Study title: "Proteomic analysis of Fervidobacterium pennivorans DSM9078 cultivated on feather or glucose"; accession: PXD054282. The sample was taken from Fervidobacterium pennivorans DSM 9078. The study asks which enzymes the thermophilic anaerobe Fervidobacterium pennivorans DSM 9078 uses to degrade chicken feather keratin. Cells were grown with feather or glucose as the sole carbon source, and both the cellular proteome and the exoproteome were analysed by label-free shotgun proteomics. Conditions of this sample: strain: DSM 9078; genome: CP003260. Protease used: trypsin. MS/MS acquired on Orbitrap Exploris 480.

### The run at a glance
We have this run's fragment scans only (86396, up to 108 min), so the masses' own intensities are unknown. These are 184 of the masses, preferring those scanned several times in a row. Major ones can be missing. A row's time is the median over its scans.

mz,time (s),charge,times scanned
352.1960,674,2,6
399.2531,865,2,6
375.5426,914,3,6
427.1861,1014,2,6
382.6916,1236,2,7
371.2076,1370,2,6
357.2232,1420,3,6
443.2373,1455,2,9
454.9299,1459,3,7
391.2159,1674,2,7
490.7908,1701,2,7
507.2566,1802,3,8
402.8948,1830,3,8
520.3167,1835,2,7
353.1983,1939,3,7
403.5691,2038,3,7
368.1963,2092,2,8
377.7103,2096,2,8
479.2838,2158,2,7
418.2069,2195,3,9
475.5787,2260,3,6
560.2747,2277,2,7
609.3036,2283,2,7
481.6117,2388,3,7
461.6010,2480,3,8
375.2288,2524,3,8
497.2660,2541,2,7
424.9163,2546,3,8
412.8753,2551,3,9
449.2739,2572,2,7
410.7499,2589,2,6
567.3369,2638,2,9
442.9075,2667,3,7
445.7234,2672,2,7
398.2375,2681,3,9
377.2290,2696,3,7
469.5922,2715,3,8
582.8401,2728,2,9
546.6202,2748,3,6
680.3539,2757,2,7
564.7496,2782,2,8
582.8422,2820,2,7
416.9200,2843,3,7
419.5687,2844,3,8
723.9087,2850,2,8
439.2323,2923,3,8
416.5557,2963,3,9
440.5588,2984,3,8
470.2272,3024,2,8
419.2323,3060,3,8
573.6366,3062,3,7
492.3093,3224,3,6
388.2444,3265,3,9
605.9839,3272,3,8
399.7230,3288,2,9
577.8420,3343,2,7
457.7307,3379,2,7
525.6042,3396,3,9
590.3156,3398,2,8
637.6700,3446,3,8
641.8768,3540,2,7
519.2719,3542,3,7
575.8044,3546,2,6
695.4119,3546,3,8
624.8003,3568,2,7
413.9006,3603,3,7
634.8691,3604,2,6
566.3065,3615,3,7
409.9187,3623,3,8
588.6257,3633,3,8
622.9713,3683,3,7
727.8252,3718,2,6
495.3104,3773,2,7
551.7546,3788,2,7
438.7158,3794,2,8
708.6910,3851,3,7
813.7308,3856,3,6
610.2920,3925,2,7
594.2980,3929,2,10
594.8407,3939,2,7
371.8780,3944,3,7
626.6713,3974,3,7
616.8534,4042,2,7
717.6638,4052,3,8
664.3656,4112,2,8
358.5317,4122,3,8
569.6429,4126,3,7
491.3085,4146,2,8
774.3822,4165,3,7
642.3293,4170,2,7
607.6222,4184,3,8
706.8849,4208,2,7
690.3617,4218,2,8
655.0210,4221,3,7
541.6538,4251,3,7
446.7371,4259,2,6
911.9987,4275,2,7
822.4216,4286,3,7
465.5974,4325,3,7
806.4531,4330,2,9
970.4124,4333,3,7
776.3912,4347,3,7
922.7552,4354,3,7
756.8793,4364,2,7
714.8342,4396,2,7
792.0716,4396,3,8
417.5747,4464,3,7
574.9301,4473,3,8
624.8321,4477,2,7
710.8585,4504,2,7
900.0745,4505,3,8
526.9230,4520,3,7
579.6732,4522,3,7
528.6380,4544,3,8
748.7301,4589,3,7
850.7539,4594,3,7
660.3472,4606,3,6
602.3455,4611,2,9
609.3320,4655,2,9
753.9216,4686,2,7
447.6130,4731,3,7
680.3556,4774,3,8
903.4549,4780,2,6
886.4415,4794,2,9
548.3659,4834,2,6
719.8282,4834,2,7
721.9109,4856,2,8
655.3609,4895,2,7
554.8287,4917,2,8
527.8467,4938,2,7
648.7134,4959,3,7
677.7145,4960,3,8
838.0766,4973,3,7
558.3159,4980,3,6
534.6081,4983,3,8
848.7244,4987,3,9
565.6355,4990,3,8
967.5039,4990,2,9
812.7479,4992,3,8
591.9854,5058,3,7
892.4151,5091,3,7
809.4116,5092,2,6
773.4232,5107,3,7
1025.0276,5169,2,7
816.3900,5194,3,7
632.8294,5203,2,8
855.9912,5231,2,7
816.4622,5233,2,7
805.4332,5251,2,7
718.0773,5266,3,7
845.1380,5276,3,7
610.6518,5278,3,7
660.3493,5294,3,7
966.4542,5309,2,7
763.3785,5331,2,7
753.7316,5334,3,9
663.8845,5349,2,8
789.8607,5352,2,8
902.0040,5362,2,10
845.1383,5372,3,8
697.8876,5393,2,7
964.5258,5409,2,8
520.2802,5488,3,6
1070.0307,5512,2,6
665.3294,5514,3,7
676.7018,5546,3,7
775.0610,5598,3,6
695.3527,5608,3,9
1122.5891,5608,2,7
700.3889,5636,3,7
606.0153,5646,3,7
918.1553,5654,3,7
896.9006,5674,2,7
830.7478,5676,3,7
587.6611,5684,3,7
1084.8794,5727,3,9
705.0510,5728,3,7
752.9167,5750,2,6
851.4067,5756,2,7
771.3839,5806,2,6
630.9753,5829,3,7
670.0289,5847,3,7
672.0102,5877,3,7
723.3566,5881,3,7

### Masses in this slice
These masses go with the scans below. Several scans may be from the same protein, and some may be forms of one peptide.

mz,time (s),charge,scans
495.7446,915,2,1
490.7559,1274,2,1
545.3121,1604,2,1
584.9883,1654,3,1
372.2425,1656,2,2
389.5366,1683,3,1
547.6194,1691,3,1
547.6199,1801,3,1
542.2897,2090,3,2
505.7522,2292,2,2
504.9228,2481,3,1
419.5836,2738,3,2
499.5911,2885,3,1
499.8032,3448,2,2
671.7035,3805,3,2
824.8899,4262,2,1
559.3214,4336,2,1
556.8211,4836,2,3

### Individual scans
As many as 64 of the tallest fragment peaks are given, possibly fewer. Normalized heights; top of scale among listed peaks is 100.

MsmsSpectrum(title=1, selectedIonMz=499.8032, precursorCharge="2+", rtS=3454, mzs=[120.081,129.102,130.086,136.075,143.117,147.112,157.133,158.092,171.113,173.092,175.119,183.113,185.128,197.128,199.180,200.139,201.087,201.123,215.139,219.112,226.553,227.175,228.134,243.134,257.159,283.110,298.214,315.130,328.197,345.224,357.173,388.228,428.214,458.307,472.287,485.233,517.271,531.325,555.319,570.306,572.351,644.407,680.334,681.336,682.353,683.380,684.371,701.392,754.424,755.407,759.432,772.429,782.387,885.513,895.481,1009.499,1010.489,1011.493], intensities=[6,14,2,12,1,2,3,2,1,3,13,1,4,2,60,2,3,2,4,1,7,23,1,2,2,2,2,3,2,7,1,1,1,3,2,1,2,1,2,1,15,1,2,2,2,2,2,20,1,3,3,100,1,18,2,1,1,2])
Identified fragments: {"int LG-CO": 143.117, "int LA-CO": 157.133, "y1-NH3+": 158.092, "int LG": 171.113, "int AE-CO": 173.092, "y1+": 175.119, "int LA": 185.128, "a2+": 199.180, "int NL-CO": 200.139, "int AE": 201.087, "b2+": 227.175, "int NL": 228.134, "b3+": 298.214, "int AEN": 315.130, "y3-NH3+": 328.197, "y3+": 345.224, "int ENL": 357.173, "int LAEN": 428.214, "y4+": 458.307, "y5-NH3+": 555.319, "y5+": 572.351, "y6-H2O+": 683.380, "y6-NH3+": 684.371, "y6+": 701.392, "y7-H2O+": 754.424, "y7-NH3+": 755.407, "y7+": 772.429, "y8+": 885.513}
Candidates:
#1 LLAENLGIR (prob. 99%)
Probably mixed in: IELKDLTYENVR, charge 3, m/z 498.27; its peaks: b2+ 243.134, y3+ 388.228, y4+ 517.271, y5+ 680.334, y8+ 1009.499

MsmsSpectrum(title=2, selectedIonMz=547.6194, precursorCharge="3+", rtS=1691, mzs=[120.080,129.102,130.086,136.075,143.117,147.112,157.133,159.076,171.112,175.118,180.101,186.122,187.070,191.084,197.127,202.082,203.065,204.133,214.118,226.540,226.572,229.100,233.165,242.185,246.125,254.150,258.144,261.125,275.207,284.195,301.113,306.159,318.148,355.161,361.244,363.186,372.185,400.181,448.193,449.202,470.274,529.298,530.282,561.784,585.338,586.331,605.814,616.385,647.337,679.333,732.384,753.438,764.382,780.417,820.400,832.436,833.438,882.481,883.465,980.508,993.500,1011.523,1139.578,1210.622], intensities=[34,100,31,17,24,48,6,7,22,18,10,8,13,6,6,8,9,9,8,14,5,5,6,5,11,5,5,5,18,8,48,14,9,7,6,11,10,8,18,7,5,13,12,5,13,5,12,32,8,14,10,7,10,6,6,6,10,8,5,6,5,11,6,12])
Identified fragments: {"y1-H2O+": 129.102, "y1-NH3+": 130.086, "a2+": 143.117, "y1+": 147.112, "b2+": 171.112, "y2+": 275.207, "b3+": 284.195, "int GLM(ox)": 318.148, "int PMIK": 470.274, "y9-NH3++": 561.784, "y10++": 605.814, "y5+": 616.385, "y11++": 679.333, "y13-CH4SO++": 732.384, "y6+": 753.438, "y13++": 764.382, "y7+": 882.481, "y8+": 1011.523, "y9+": 1139.578, "y10+": 1210.622}
Candidates:
#1 LGLM(ox)AQEEHPMIKK (prob. 99%)

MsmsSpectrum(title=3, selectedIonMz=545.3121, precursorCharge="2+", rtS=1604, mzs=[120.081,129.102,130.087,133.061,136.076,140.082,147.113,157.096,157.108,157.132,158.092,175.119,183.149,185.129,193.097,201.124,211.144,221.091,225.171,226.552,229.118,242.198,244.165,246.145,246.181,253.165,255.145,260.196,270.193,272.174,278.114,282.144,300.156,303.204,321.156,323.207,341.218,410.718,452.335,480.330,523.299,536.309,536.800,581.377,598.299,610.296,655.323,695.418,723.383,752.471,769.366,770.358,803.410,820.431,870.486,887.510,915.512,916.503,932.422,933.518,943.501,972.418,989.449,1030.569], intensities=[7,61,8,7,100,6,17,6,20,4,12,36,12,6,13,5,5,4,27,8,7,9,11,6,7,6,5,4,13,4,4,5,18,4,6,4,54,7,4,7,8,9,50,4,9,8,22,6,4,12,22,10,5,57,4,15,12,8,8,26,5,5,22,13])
Identified fragments: {"immonium Y": 136.076, "y1-H2O+": 157.108, "y1-NH3+": 158.092, "y1+": 175.119, "int LP-CO": 183.149, "int GY-CO": 193.097, "int LP": 211.144, "int GY": 221.091, "a2+": 242.198, "b2-NH3+": 253.165, "b2+": 270.193, "y2-NH3+": 321.156, "y7++": 410.718, "a4+": 452.335, "b4+": 480.330, "parent-H2O++": 536.309, "parent-NH3++": 536.800, "b5+": 581.377, "y5+": 610.296, "b6+": 695.418, "y6+": 723.383, "y7-NH3+": 803.410, "y7+": 820.431, "a8+": 887.510, "b8+": 915.512, "y8+": 933.518}
Candidates:
#1 RLPITNGYR (prob. 99%)
Probably mixed in: VGYNGPC(cam)PPK, charge 2, m/z 544.76; its peaks: y1+ 147.113, b2+ 157.096, y2+ 244.165, y3+ 341.218, y5+ 598.299, y6+ 655.323, y7+ 769.366, y9+ 989.449

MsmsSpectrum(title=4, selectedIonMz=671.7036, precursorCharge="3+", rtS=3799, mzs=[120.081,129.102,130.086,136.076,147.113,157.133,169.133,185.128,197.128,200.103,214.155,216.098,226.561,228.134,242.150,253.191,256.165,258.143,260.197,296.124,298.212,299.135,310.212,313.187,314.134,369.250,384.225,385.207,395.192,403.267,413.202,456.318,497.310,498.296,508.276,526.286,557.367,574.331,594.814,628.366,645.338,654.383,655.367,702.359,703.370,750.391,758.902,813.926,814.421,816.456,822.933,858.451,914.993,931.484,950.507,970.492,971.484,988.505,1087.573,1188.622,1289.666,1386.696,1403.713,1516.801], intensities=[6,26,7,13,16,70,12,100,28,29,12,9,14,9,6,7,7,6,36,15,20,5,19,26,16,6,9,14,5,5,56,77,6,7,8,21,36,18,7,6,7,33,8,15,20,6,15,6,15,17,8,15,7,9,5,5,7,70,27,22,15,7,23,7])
Identified fragments: {"y1-H2O+": 129.102, "y1-NH3+": 130.086, "y1+": 147.113, "a2+": 157.133, "b2+": 185.128, "int AQ": 200.103, "int QI-CO": 214.155, "int NT": 216.098, "int IN": 228.134, "int QI": 242.150, "int ALA": 256.165, "y2-NH3+": 258.143, "b3+": 298.212, "int LAQ": 313.187, "b4+": 369.250, "int ALAQ": 384.225, "int VGDI": 385.207, "y3+": 403.267, "b5+": 497.310, "y5+": 574.331, "y11++": 594.814, "y12++": 645.338, "y13++": 702.359, "y6+": 703.370, "y14-NH3++": 750.391, "y14++": 758.902, "y15-H2O++": 813.926, "y15-NH3++": 814.421, "y7+": 816.456, "y15++": 822.933, "y16++": 858.451, "y17++": 914.993, "y8+": 931.484, "y18++": 950.507, "y9-H2O+": 970.492, "y9-NH3+": 971.484, "y9+": 988.505, "y10+": 1087.573, "y11+": 1188.622, "y12+": 1289.666, "y13-NH3+": 1386.696, "y13+": 1403.713, "y14+": 1516.801}
Candidates:
#1 IALAQINTTVGDIEGNKQK (prob. 99%)

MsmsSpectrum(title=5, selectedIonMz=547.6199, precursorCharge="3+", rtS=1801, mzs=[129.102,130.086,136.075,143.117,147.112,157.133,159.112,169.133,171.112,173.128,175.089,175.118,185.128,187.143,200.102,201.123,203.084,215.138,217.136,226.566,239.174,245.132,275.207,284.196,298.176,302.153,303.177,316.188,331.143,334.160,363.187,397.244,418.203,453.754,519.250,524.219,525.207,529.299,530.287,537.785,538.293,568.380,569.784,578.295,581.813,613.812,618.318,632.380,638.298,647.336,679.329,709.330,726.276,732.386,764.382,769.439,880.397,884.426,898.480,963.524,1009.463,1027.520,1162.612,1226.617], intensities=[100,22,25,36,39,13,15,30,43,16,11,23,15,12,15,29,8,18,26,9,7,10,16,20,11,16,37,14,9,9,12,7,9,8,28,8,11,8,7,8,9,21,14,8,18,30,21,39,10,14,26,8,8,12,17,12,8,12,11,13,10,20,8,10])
The same precursor as scan 2, but 2 min later. A modification may sit on another residue here, which would move the fragments between the two sites. The peaks in common include scan 2's b2+, b3+, y1+, y2+, y11++ and y13++.
Identified fragments: {"y1-H2O+": 129.102, "y1-NH3+": 130.086, "a2+": 143.117, "y1+": 147.112, "b2+": 171.112, "y2+": 275.207, "b3+": 284.196, "int GLM": 302.153, "int MAQ": 331.143, "y5-CH4SO+": 568.380, "y9-NH3++": 569.784, "y9++": 578.295, "y10-CH4SO++": 581.813, "y10++": 613.812, "y5+": 632.380, "y11-CH4SO++": 647.336, "y11++": 679.329, "y13-CH4SO++": 732.386, "y13++": 764.382, "y6+": 769.439, "y7+": 898.480, "y8-CH4SO+": 963.524, "y8+": 1027.520, "y10-CH4SO+": 1162.612, "y10+": 1226.617}
Candidates:
#1 LGLMAQEEHPM(ox)IKK (prob. 99%)

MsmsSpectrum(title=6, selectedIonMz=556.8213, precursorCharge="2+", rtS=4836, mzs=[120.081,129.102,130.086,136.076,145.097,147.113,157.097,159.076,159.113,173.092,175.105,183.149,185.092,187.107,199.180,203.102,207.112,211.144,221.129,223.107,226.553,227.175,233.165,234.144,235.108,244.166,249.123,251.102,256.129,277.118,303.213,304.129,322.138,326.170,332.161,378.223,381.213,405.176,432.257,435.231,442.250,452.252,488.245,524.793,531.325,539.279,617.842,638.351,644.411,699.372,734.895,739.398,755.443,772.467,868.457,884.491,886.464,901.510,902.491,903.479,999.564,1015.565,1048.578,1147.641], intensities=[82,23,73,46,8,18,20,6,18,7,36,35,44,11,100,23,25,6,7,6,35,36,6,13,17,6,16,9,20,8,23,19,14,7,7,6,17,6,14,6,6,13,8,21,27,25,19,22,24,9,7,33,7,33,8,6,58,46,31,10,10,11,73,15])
Identified fragments: {"immonium F": 120.081, "y1-H2O+": 129.102, "y1-NH3+": 130.086, "y1+": 147.113, "a2+": 199.180, "b2+": 227.175, "y2+": 234.144, "y3+": 381.213, "y4+": 452.252, "y5+": 539.279, "y6+": 638.351, "y7+": 739.398, "y8-H2O+": 868.457, "y8+": 886.464}
Candidates:
#1 LLFTVSAFSK (prob. 99%)
Probably mixed in: TTAYSVFEQLVEKR, charge 3, m/z 557.63; its peaks: b2+ 203.102, y2+ 303.213, y3+ 432.257, y4+ 531.325, y5+ 644.411, y6+ 772.467, y7+ 901.510, y8+ 1048.578, y9+ 1147.641

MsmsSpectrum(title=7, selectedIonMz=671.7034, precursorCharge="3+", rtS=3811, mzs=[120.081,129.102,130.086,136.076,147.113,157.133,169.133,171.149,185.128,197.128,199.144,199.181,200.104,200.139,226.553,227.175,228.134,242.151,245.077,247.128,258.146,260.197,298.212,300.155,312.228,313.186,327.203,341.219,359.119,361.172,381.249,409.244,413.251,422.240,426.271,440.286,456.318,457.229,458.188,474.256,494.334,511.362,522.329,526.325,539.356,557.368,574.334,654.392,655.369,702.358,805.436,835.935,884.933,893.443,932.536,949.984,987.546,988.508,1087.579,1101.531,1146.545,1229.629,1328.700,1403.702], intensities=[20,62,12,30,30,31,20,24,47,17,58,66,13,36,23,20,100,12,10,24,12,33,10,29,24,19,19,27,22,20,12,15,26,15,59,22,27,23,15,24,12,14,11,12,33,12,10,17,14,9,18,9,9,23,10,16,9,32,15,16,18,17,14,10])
The same precursor as scan 4 and at about the same time. Shared peaks include that scan's b2+, b3+, y1+, y5+, y9+, y10+, y13+ and y13++.
Identified fragments: {"y1-H2O+": 129.102, "y1-NH3+": 130.086, "y1+": 147.113, "a2+": 157.133, "b2+": 185.128, "y2-NH3+": 258.146, "b3+": 298.212, "y5+": 574.334, "y13++": 702.358, "y9+": 988.508, "y10+": 1087.579, "y13+": 1403.702}
Candidates:
#1 IALAQINTTVGDIEGNKQK (prob. 90%)

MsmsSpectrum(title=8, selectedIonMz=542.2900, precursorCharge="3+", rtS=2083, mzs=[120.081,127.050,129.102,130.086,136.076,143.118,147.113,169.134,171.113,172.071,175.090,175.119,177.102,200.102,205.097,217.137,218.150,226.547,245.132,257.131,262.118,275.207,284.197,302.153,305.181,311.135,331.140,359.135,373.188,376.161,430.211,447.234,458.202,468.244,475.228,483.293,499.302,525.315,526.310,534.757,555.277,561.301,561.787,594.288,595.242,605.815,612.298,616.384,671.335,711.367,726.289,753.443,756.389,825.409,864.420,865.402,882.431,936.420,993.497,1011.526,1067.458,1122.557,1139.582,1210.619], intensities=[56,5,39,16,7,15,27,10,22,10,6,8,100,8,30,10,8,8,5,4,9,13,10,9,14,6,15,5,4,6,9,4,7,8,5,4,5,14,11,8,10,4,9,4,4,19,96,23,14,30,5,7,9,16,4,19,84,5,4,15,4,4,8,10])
Against scan 2, the neutral mass is about 15.99 Da lighter. Recurring here: scan 2's y1+, y2+, y5+, y6+, y8+, y9+, y10+ and y10++. Moved by the same mass, divided by the ion's charge: that scan's y11++ to 671.335, y13++ to 756.389.
Identified fragments: {"y1-H2O+": 129.102, "y1-NH3+": 130.086, "a2+": 143.118, "y1+": 147.113, "b2+": 171.113, "y2+": 275.207, "b3+": 284.197, "int GLM": 302.153, "int MAQ": 331.140, "int GLMA": 373.188, "y9-NH3++": 561.787, "y10++": 605.815, "y5+": 616.384, "y11++": 671.335, "y6+": 753.443, "y13++": 756.389, "y8+": 1011.526, "y9-NH3+": 1122.557, "y9+": 1139.582, "y10+": 1210.619}
Candidates:
#1 LGLMAQEEHPMIKK (prob. 99%)

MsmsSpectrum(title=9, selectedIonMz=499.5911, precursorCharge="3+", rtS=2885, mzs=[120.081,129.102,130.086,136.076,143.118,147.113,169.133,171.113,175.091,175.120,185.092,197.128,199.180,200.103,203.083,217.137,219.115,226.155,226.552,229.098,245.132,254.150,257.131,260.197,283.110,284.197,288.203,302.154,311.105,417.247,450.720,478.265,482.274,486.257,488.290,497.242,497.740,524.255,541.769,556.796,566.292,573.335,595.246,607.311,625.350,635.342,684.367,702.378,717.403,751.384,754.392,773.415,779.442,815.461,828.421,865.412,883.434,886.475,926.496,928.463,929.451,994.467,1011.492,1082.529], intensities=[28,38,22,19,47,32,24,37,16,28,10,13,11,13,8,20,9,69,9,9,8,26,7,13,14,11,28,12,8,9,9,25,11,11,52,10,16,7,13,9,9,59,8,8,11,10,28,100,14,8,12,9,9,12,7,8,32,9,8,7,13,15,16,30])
Relative to scan 8, the neutral mass is about 128.10 Da lighter. Recurring here: that scan's b2+, b3+ and y1+. Moved by the same mass: that scan's y5+ to 488.290 (y4+ here), y6+ to 625.350 (y5+ here), y8+ to 883.434 (y7+ here), y9+ to 1011.492 (y8+ here), y10+ to 1082.529 (y9+ here).
Identified fragments: {"y1-H2O+": 129.102, "y1-NH3+": 130.086, "a2+": 143.118, "y1+": 147.113, "b2+": 171.113, "y2+": 260.197, "b3+": 284.197, "int GLM": 302.154, "y4+": 488.290, "y8-H2O++": 497.242, "y8-NH3++": 497.740, "y9++": 541.769, "y5+": 625.350, "y6+": 754.392, "y7+": 883.434, "y8-NH3+": 994.467, "y8+": 1011.492, "y9+": 1082.529}
Candidates:
#1 LGLMAQEEHPMIK (prob. 99%)

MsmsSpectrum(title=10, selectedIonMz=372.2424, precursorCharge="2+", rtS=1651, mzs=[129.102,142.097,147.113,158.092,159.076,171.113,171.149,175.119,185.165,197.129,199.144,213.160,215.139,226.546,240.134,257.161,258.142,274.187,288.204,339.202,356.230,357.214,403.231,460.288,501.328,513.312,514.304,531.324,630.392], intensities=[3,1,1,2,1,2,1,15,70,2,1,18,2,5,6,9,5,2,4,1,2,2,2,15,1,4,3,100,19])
Identified fragments: {"y1-NH3+": 158.092, "int AS": 159.076, "int VA": 171.113, "int VV-CO": 171.149, "y1+": 175.119, "a2+": 185.165, "int VV": 199.144, "b2+": 213.160, "int VAS-H2O": 240.134, "y2-NH3+": 257.161, "int VAS": 258.142, "y2+": 274.187, "y3-NH3+": 356.230, "int VASV": 357.214, "y4+": 460.288, "y5-H2O+": 513.312, "y5+": 531.324, "y6+": 630.392}
Candidates:
#1 LVASVVR (prob. 90%)

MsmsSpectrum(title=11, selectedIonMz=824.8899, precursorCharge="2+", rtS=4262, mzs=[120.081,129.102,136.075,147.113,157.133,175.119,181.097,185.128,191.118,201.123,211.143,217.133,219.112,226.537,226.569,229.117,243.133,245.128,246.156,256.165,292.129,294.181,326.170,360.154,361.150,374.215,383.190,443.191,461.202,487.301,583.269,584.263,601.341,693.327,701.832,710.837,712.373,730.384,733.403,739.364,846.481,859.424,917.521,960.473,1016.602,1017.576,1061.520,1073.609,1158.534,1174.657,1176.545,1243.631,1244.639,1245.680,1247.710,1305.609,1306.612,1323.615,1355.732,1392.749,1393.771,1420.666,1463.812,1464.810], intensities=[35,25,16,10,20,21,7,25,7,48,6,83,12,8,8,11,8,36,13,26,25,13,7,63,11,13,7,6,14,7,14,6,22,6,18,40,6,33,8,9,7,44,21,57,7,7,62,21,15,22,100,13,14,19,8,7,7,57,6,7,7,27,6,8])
Identified fragments: {"immonium F": 120.081, "y1+": 175.119, "a2+": 201.123, "int LP": 211.143, "int PF-CO": 217.133, "b2+": 229.117, "int PF": 245.128, "y2+": 246.156, "b3+": 326.170, "int PFD": 360.154, "y3+": 374.215, "int PFDT": 461.202, "y4+": 487.301, "y5+": 601.341, "y12-H2O++": 701.832, "y12++": 710.837, "y6-H2O+": 712.373, "y6+": 730.384, "y7+": 859.424, "y8+": 960.473, "y9+": 1061.520, "y10-H2O+": 1158.534, "y10+": 1176.545, "y11-H2O+": 1305.609, "y11-H2O+ M+1": 1306.612, "y11+": 1323.615, "y12+": 1420.666}
Candidates:
#1 DLPFDTTEENLQAR (prob. 90%)

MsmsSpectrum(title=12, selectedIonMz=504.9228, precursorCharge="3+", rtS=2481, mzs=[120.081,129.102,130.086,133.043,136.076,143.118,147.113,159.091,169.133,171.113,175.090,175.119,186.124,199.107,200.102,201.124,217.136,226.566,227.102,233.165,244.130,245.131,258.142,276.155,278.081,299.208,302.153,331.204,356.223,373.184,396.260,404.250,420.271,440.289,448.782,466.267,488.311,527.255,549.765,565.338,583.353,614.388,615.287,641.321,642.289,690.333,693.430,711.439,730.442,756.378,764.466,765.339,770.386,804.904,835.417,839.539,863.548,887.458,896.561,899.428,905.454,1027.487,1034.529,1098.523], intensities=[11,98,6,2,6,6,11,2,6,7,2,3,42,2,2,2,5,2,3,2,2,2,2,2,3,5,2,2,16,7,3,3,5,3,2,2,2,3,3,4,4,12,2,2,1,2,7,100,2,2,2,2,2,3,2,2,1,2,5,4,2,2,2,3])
Compared with scan 9, this peptide measures about 16.00 Da heavier. Recurring here: that scan's b2+ and y1+. Moved by the same mass, divided by the ion's charge: scan 9's y6+ to 770.386, y7+ to 899.428, y8+ to 1027.487, y9+ to 1098.523, y9++ to 549.765.
Identified fragments: {"y1-H2O+": 129.102, "y1-NH3+": 130.086, "a2+": 143.118, "y1+": 147.113, "b2+": 171.113, "y4-NH3++": 244.130, "y4-CH4SO+": 440.289, "y9++": 549.765, "y10++": 615.287, "y6+": 770.386, "y7+": 899.428, "y8+": 1027.487, "y9-CH4SO+": 1034.529, "y9+": 1098.523}
Candidates:
#1 LGLMAQEEHPM(ox)IK (prob. 90%)

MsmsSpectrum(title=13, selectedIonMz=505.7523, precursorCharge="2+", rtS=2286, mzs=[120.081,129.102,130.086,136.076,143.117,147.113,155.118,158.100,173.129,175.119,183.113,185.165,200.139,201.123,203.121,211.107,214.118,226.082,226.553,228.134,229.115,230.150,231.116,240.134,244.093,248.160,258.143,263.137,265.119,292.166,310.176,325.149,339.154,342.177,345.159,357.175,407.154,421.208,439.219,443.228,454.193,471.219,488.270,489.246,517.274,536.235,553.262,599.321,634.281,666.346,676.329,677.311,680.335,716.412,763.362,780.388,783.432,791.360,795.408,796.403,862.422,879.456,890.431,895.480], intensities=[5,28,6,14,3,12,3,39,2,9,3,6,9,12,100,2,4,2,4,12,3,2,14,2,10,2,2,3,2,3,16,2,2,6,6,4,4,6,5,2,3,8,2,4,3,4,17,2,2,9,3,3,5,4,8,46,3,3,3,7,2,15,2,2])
Identified fragments: {"y1-H2O+": 129.102, "y1-NH3+": 130.086, "immonium Y": 136.076, "y1+": 147.113, "int NI-CO": 200.139, "a2+": 203.121, "int VN": 214.118, "int NE-H2O": 226.082, "int NI": 228.134, "b2+": 231.116, "int NE": 244.093, "y2-H2O+": 292.166, "y2+": 310.176, "int NIN": 342.177, "b3+": 345.159, "int INE": 357.175, "int NEY": 407.154, "y3-H2O+": 421.208, "y3+": 439.219, "int NINE": 471.219, "y4-NH3+": 536.235, "y4+": 553.262, "y5+": 666.346, "y6-NH3+": 763.362, "y6+": 780.388, "y7-NH3+": 862.422, "y7+": 879.456}
Candidates:
#1 MVNINEYK (prob. 99%)

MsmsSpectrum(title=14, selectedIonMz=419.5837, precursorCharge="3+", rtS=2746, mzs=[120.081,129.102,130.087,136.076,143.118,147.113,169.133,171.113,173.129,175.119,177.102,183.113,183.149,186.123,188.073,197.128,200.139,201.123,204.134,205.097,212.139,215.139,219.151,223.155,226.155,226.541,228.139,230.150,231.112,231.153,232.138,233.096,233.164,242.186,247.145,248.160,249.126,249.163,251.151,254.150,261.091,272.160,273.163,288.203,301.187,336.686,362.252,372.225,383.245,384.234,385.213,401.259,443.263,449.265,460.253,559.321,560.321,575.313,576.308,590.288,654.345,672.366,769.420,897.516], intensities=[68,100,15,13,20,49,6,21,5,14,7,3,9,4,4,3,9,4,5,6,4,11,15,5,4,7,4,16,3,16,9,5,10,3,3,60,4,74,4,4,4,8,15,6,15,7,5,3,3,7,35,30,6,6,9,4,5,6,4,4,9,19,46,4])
Identified fragments: {"immonium F": 120.081, "y1+": 175.119, "a2+": 219.151, "b2+": 247.145, "y2+": 288.203, "y6++": 336.686, "y7++": 385.213, "y8++": 449.265, "y5+": 575.313, "y6+": 672.366, "y7+": 769.420, "y8+": 897.516}
Candidates:
#1 VFIKPPSAELR (prob. 99%)

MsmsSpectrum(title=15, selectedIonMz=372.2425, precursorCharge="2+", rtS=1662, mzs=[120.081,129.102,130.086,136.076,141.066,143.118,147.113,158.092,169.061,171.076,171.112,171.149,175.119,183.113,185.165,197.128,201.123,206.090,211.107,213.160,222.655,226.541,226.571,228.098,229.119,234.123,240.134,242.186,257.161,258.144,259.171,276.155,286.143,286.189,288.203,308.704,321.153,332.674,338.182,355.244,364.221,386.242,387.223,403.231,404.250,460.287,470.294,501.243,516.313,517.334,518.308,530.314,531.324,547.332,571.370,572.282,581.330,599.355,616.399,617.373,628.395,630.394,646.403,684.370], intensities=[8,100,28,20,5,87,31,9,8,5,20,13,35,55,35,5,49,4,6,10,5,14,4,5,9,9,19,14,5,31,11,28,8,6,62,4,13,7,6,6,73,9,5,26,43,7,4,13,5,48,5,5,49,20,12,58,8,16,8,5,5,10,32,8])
The same precursor as scan 10 and at about the same time. Shared peaks include scan 10's b2+, y1+, y4+, y5+ and y6+.
Identified fragments: {"y1-NH3+": 158.092, "y1+": 175.119, "a2+": 185.165, "b2+": 213.160, "y2-NH3+": 257.161, "y3-H2O+": 355.244, "y4+": 460.287, "b5+": 470.294, "y5+": 531.324, "y6+": 630.394}
Candidates:
#1 LVASVVR (prob. 85%)
#2 something unlisted (prob. 15%)

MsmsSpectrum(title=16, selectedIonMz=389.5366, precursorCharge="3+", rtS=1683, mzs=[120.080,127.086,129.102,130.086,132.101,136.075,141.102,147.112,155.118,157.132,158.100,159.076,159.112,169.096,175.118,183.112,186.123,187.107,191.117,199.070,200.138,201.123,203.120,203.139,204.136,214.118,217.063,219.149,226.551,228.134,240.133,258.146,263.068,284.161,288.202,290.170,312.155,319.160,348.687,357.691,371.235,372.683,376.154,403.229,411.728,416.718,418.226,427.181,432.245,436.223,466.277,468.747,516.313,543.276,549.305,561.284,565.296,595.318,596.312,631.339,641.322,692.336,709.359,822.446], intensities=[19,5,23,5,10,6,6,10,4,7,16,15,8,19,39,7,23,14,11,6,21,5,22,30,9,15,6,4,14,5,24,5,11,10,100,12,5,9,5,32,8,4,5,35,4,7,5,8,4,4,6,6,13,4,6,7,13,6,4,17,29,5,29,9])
Relative to scan 13, the neutral mass is about 156.10 Da heavier. Shifted by that mass: that scan's y2+ to 466.277 (y3+ here), y3+ to 595.318 (y4+ here), y4+ to 709.359 (y5+ here), y5+ to 822.446 (y6+ here).
Identified fragments: {"immonium Y": 136.075, "y1+": 175.118, "a2+": 203.120, "y6++": 411.728, "y3+": 466.277, "y7++": 468.747, "y4+": 595.318, "y5-NH3+": 692.336, "y5+": 709.359, "y6+": 822.446}
Candidates:
#1 MVNINEYKR (prob. 99%)

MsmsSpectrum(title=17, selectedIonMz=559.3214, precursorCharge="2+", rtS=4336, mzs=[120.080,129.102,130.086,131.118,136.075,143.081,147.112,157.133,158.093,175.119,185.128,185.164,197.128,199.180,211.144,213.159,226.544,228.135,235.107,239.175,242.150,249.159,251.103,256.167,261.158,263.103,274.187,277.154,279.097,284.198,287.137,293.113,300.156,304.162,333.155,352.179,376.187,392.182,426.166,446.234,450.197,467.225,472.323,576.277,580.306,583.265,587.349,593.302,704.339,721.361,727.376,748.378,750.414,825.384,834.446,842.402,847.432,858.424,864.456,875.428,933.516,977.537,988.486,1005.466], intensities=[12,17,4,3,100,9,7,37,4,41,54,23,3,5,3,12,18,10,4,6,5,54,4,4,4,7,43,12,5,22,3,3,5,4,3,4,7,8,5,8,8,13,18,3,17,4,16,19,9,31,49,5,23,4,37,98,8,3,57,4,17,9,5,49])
Identified fragments: {"immonium F": 120.080, "a2+": 157.133, "y1-NH3+": 158.093, "y1+": 175.119, "b2+": 185.128, "y2+": 274.187, "b3+": 284.198, "int QFG": 333.155, "y6-H2O++": 352.179, "y4+": 446.234, "y5-NH3+": 576.277, "y5+": 593.302, "y6-NH3+": 704.339, "y6+": 721.361, "y7+": 834.446, "y8+": 933.516}
Candidates:
#1 ALVIQFGDVR (prob. 99%)
Probably mixed in: IYDFLYER, charge 2, m/z 559.78; its peaks: b2+ 277.154, y2+ 304.162, b3+ 392.182, y3+ 467.225, y4+ 580.306, y5+ 727.376, y6+ 842.402, y7+ 1005.466

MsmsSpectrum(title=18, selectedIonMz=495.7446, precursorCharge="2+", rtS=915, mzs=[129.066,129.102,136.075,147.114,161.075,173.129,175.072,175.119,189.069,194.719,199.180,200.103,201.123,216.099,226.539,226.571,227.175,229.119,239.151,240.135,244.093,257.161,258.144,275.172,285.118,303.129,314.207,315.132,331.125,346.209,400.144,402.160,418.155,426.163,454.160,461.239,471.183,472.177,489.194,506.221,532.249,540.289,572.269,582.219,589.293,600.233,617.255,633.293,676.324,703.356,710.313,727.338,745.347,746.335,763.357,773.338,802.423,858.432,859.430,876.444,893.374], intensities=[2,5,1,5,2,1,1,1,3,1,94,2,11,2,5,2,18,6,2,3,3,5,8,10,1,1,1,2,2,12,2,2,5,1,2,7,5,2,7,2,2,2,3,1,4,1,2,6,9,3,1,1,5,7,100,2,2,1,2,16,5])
Identified fragments: {"y1-H2O+": 129.102, "immonium Y": 136.075, "y1+": 147.114, "a2+": 161.075, "b2+": 189.069, "y3-H2O+": 257.161, "y3-NH3+": 258.144, "y3+": 275.172, "y5+": 540.289, "y6+": 703.356, "y7+": 802.423}
Candidates:
#1 GMVYHQAGK (prob. 90%)
Probably mixed in: IISSQDAQK, charge 2, m/z 495.27; its peaks: b2+ 227.175, b3+ 314.207, y3+ 346.209, y4+ 461.239, y5+ 589.293, y6+ 676.324, y7+ 763.357, y8+ 876.444

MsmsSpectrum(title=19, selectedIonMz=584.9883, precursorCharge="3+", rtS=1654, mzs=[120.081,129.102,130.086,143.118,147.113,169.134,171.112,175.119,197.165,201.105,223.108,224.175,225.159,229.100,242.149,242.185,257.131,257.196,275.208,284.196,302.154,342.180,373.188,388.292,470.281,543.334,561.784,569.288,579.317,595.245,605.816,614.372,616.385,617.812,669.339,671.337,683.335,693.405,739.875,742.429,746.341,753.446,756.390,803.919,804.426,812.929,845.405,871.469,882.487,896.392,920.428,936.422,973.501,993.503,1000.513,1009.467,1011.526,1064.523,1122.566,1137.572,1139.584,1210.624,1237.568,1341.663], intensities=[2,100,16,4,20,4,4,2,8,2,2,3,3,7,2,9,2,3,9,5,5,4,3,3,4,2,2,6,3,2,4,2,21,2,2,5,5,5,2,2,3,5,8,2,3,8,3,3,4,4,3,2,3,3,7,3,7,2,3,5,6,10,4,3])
Against scan 8, this peptide measures about 128.09 Da heavier. Recurring here: scan 8's y5+, y6+, y8+, y9+, y10+, y10++, y11++ and y13++.
Identified fragments: {"y1-H2O+": 129.102, "y1-NH3+": 130.086, "int LG-CO": 143.118, "y1+": 147.113, "int LG": 171.112, "int PM-CO": 201.105, "b2-H2O+": 224.175, "b2-NH3+": 225.159, "int PM": 229.100, "b2+": 242.185, "y2-H2O+": 257.196, "y2+": 275.208, "int LGL": 284.196, "int GLM": 302.154, "int GLMA": 373.188, "y3+": 388.292, "int PMIK": 470.281, "b5+": 543.334, "y9-NH3++": 561.784, "b10++": 569.288, "parent-NH3+++": 579.317, "y10++": 605.816, "b6+": 614.372, "y5+": 616.385, "b11++": 617.812, "y11++": 671.337, "b12++": 683.335, "b13++": 739.875, "b7+": 742.429, "y6+": 753.446, "y13++": 756.390, "b14++": 803.919, "y14-NH3++": 804.426, "y14++": 812.929, "b8+": 871.469, "y7+": 882.487, "b9+": 1000.513, "y8+": 1011.526, "y9-NH3+": 1122.566, "b10+": 1137.572, "y9+": 1139.584, "y10+": 1210.624, "y11+": 1341.663}
Candidates:
#1 KLGLMAQEEHPMIKK (prob. 99%)

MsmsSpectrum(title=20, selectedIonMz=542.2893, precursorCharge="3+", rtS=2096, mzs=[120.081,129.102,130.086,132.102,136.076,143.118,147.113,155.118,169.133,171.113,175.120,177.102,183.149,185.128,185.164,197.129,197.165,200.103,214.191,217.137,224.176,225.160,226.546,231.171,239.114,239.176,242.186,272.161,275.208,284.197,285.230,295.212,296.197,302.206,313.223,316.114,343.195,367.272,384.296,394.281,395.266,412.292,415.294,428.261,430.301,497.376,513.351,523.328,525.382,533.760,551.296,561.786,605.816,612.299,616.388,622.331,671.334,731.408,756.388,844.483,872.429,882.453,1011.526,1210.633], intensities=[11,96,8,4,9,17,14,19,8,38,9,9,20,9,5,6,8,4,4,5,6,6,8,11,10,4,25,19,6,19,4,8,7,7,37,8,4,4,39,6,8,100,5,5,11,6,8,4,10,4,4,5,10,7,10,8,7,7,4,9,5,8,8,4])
Same precursor as scan 8 and at about the same time. Recurring here: that scan's y1+, y2+, y5+, y8+, y10+, y10++, y11++ and y13++.
Identified fragments: {"y1-H2O+": 129.102, "y1-NH3+": 130.086, "a2+": 143.118, "y1+": 147.113, "b2+": 171.113, "y2+": 275.208, "b3+": 284.197, "y9-NH3++": 561.786, "y10++": 605.816, "y5+": 616.388, "y11++": 671.334, "y13++": 756.388, "y8+": 1011.526, "y10+": 1210.633}
Candidates:
#1 LGLMAQEEHPMIKK (prob. 99%)

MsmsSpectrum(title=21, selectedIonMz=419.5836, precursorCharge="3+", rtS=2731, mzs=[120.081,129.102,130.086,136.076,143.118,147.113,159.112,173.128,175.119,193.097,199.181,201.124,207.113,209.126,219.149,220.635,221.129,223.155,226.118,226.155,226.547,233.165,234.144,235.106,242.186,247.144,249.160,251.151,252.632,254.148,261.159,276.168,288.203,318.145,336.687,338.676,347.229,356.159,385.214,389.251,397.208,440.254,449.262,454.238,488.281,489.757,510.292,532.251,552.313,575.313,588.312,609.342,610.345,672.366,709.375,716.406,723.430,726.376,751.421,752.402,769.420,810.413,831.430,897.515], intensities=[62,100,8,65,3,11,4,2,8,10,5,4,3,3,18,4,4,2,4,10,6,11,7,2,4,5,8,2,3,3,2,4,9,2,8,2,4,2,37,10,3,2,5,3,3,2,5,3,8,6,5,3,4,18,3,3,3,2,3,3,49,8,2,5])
The same precursor as scan 14 and at about the same time. Shared peaks include that scan's y2+, y5+, y6+, y6++, y7+, y7++, y8+ and y8++.
Identified fragments: {"immonium F": 120.081, "y1+": 175.119, "y3++": 209.126, "a2+": 219.149, "b2+": 247.144, "y2+": 288.203, "y6++": 336.687, "y7++": 385.214, "int FIK": 389.251, "y8-H2O++": 440.254, "y8++": 449.262, "y4+": 488.281, "y5+": 575.313, "y6+": 672.366, "y7+": 769.420, "y8+": 897.515}
Candidates:
#1 VFIKPPSAELR (prob. 99%)

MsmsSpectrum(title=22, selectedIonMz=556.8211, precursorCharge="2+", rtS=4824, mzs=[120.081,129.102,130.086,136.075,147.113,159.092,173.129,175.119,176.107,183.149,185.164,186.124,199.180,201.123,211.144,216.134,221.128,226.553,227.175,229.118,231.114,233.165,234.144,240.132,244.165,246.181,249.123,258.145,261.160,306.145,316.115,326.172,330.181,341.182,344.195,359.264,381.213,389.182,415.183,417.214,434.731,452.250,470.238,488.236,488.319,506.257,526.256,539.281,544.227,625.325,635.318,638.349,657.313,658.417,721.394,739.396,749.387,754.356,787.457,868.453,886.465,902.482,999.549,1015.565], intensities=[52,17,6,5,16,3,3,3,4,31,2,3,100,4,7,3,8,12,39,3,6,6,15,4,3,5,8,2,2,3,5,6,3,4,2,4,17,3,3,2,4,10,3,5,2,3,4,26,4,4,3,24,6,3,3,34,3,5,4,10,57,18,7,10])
The same precursor as scan 6 and at about the same time. Recurring here: scan 6's y1+, y2+, y3+, y4+, y5+, y6+, y7+ and y8+.
Identified fragments: {"immonium F": 120.081, "y1-H2O+": 129.102, "y1-NH3+": 130.086, "y1+": 147.113, "int TV-CO": 173.129, "a2+": 199.180, "int TV": 201.123, "y2-H2O+": 216.134, "int FT-CO": 221.128, "b2+": 227.175, "int FT-H2O": 231.114, "int LF-CO": 233.165, "y2+": 234.144, "int VSA-H2O": 240.132, "int FT": 249.123, "int VSA": 258.145, "int LF": 261.160, "int SAF": 306.145, "y3+": 381.213, "y8-H2O++": 434.731, "y4+": 452.250, "y5+": 539.281, "y6+": 638.349, "y7-H2O+": 721.394, "y7+": 739.396, "y8-H2O+": 868.453, "y8+": 886.465, "y9+": 999.549}
Candidates:
#1 LLFTVSAFSK (prob. 99%)

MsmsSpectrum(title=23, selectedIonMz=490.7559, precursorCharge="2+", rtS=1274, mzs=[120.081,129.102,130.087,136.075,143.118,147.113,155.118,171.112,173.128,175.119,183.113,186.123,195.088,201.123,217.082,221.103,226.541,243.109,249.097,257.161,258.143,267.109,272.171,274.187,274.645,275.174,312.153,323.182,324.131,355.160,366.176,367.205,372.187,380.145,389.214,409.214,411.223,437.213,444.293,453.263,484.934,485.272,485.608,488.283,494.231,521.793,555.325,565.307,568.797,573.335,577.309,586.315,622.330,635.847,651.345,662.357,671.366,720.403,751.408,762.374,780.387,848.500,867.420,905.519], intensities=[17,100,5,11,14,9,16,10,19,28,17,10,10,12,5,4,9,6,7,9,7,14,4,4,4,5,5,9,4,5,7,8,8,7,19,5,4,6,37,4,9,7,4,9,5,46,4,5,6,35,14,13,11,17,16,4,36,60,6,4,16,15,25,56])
Identified fragments: {"y1-H2O+": 129.102, "y1-NH3+": 130.087, "immonium Y": 136.075, "y1+": 147.113, "a2+": 173.128, "b2-H2O+": 183.113, "b2+": 201.123, "y2-H2O+": 257.161, "y2-NH3+": 258.143, "y2+": 275.174, "b3-H2O+": 312.153, "y3-NH3+": 372.187, "int SEY": 380.145, "y3+": 389.214, "y4+": 488.283, "y5+": 651.345, "y6-H2O+": 762.374, "y6+": 780.387, "y7+": 867.420}
Candidates:
#1 LSEYVNQK (prob. 99%)
Probably mixed in: KAVEHGKFEGLVR, charge 3, m/z 490.61; its peaks: y1+ 175.119, y2+ 274.187, y4+ 444.293, b5+ 565.307, y5+ 573.335, b6+ 622.330, y6+ 720.403, y7+ 848.500, y8+ 905.519

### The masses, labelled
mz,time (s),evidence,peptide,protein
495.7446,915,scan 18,GMVYHQAGK,Fe-S oxidoreductase (H9UAL1)
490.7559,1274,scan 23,LSEYVNQK,nadE
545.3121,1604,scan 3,RLPITNGYR,nadE
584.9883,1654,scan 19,KLGLMAQEEHPMIKK,Fe-S oxidoreductase (H9UAL1)
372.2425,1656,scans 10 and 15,LVASVVR,Fe-S oxidoreductase (H9UAL1)
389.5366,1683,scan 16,MVNINEYKR,nadE
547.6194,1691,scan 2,LGLM(ox)AQEEHPMIKK,Fe-S oxidoreductase (H9UAL1)
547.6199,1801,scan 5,LGLMAQEEHPM(ox)IKK,Fe-S oxidoreductase (H9UAL1)
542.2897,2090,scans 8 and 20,LGLMAQEEHPMIKK,Fe-S oxidoreductase (H9UAL1)
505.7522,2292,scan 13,MVNINEYK,nadE
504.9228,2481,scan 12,LGLMAQEEHPM(ox)IK,Fe-S oxidoreductase (H9UAL1)
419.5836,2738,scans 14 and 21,VFIKPPSAELR,nadE
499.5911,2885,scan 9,LGLMAQEEHPMIK,Fe-S oxidoreductase (H9UAL1)
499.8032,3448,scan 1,LLAENLGIR,nadE
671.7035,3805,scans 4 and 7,IALAQINTTVGDIEGNKQK,nadE
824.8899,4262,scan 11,DLPFDTTEENLQAR,nadE
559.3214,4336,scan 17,ALVIQFGDVR,nadE
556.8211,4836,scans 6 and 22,LLFTVSAFSK,Fe-S oxidoreductase (H9UAL1)

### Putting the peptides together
- Scans 1, 3, 4, 7, 11, 13, 14, 16, 17, 21 and 23: 9 peptides of Glutamine-dependent NAD(+) synthetase (nadE, H9UAS8). These scans cover residues 6-24, 132-141, 369-377, 400-413, 468-475, 485-495, 543-551 and 570-578 of its 583 residues.
- Scans 2, 5, 6, 8, 9, 10, 12, 15, 18, 19, 20 and 22: 6 peptides of Fe-S oxidoreductase (Ferpe_0414, H9UAL1). These scans cover residues 8-23, 33-42 and 51-65 of its 482 residues.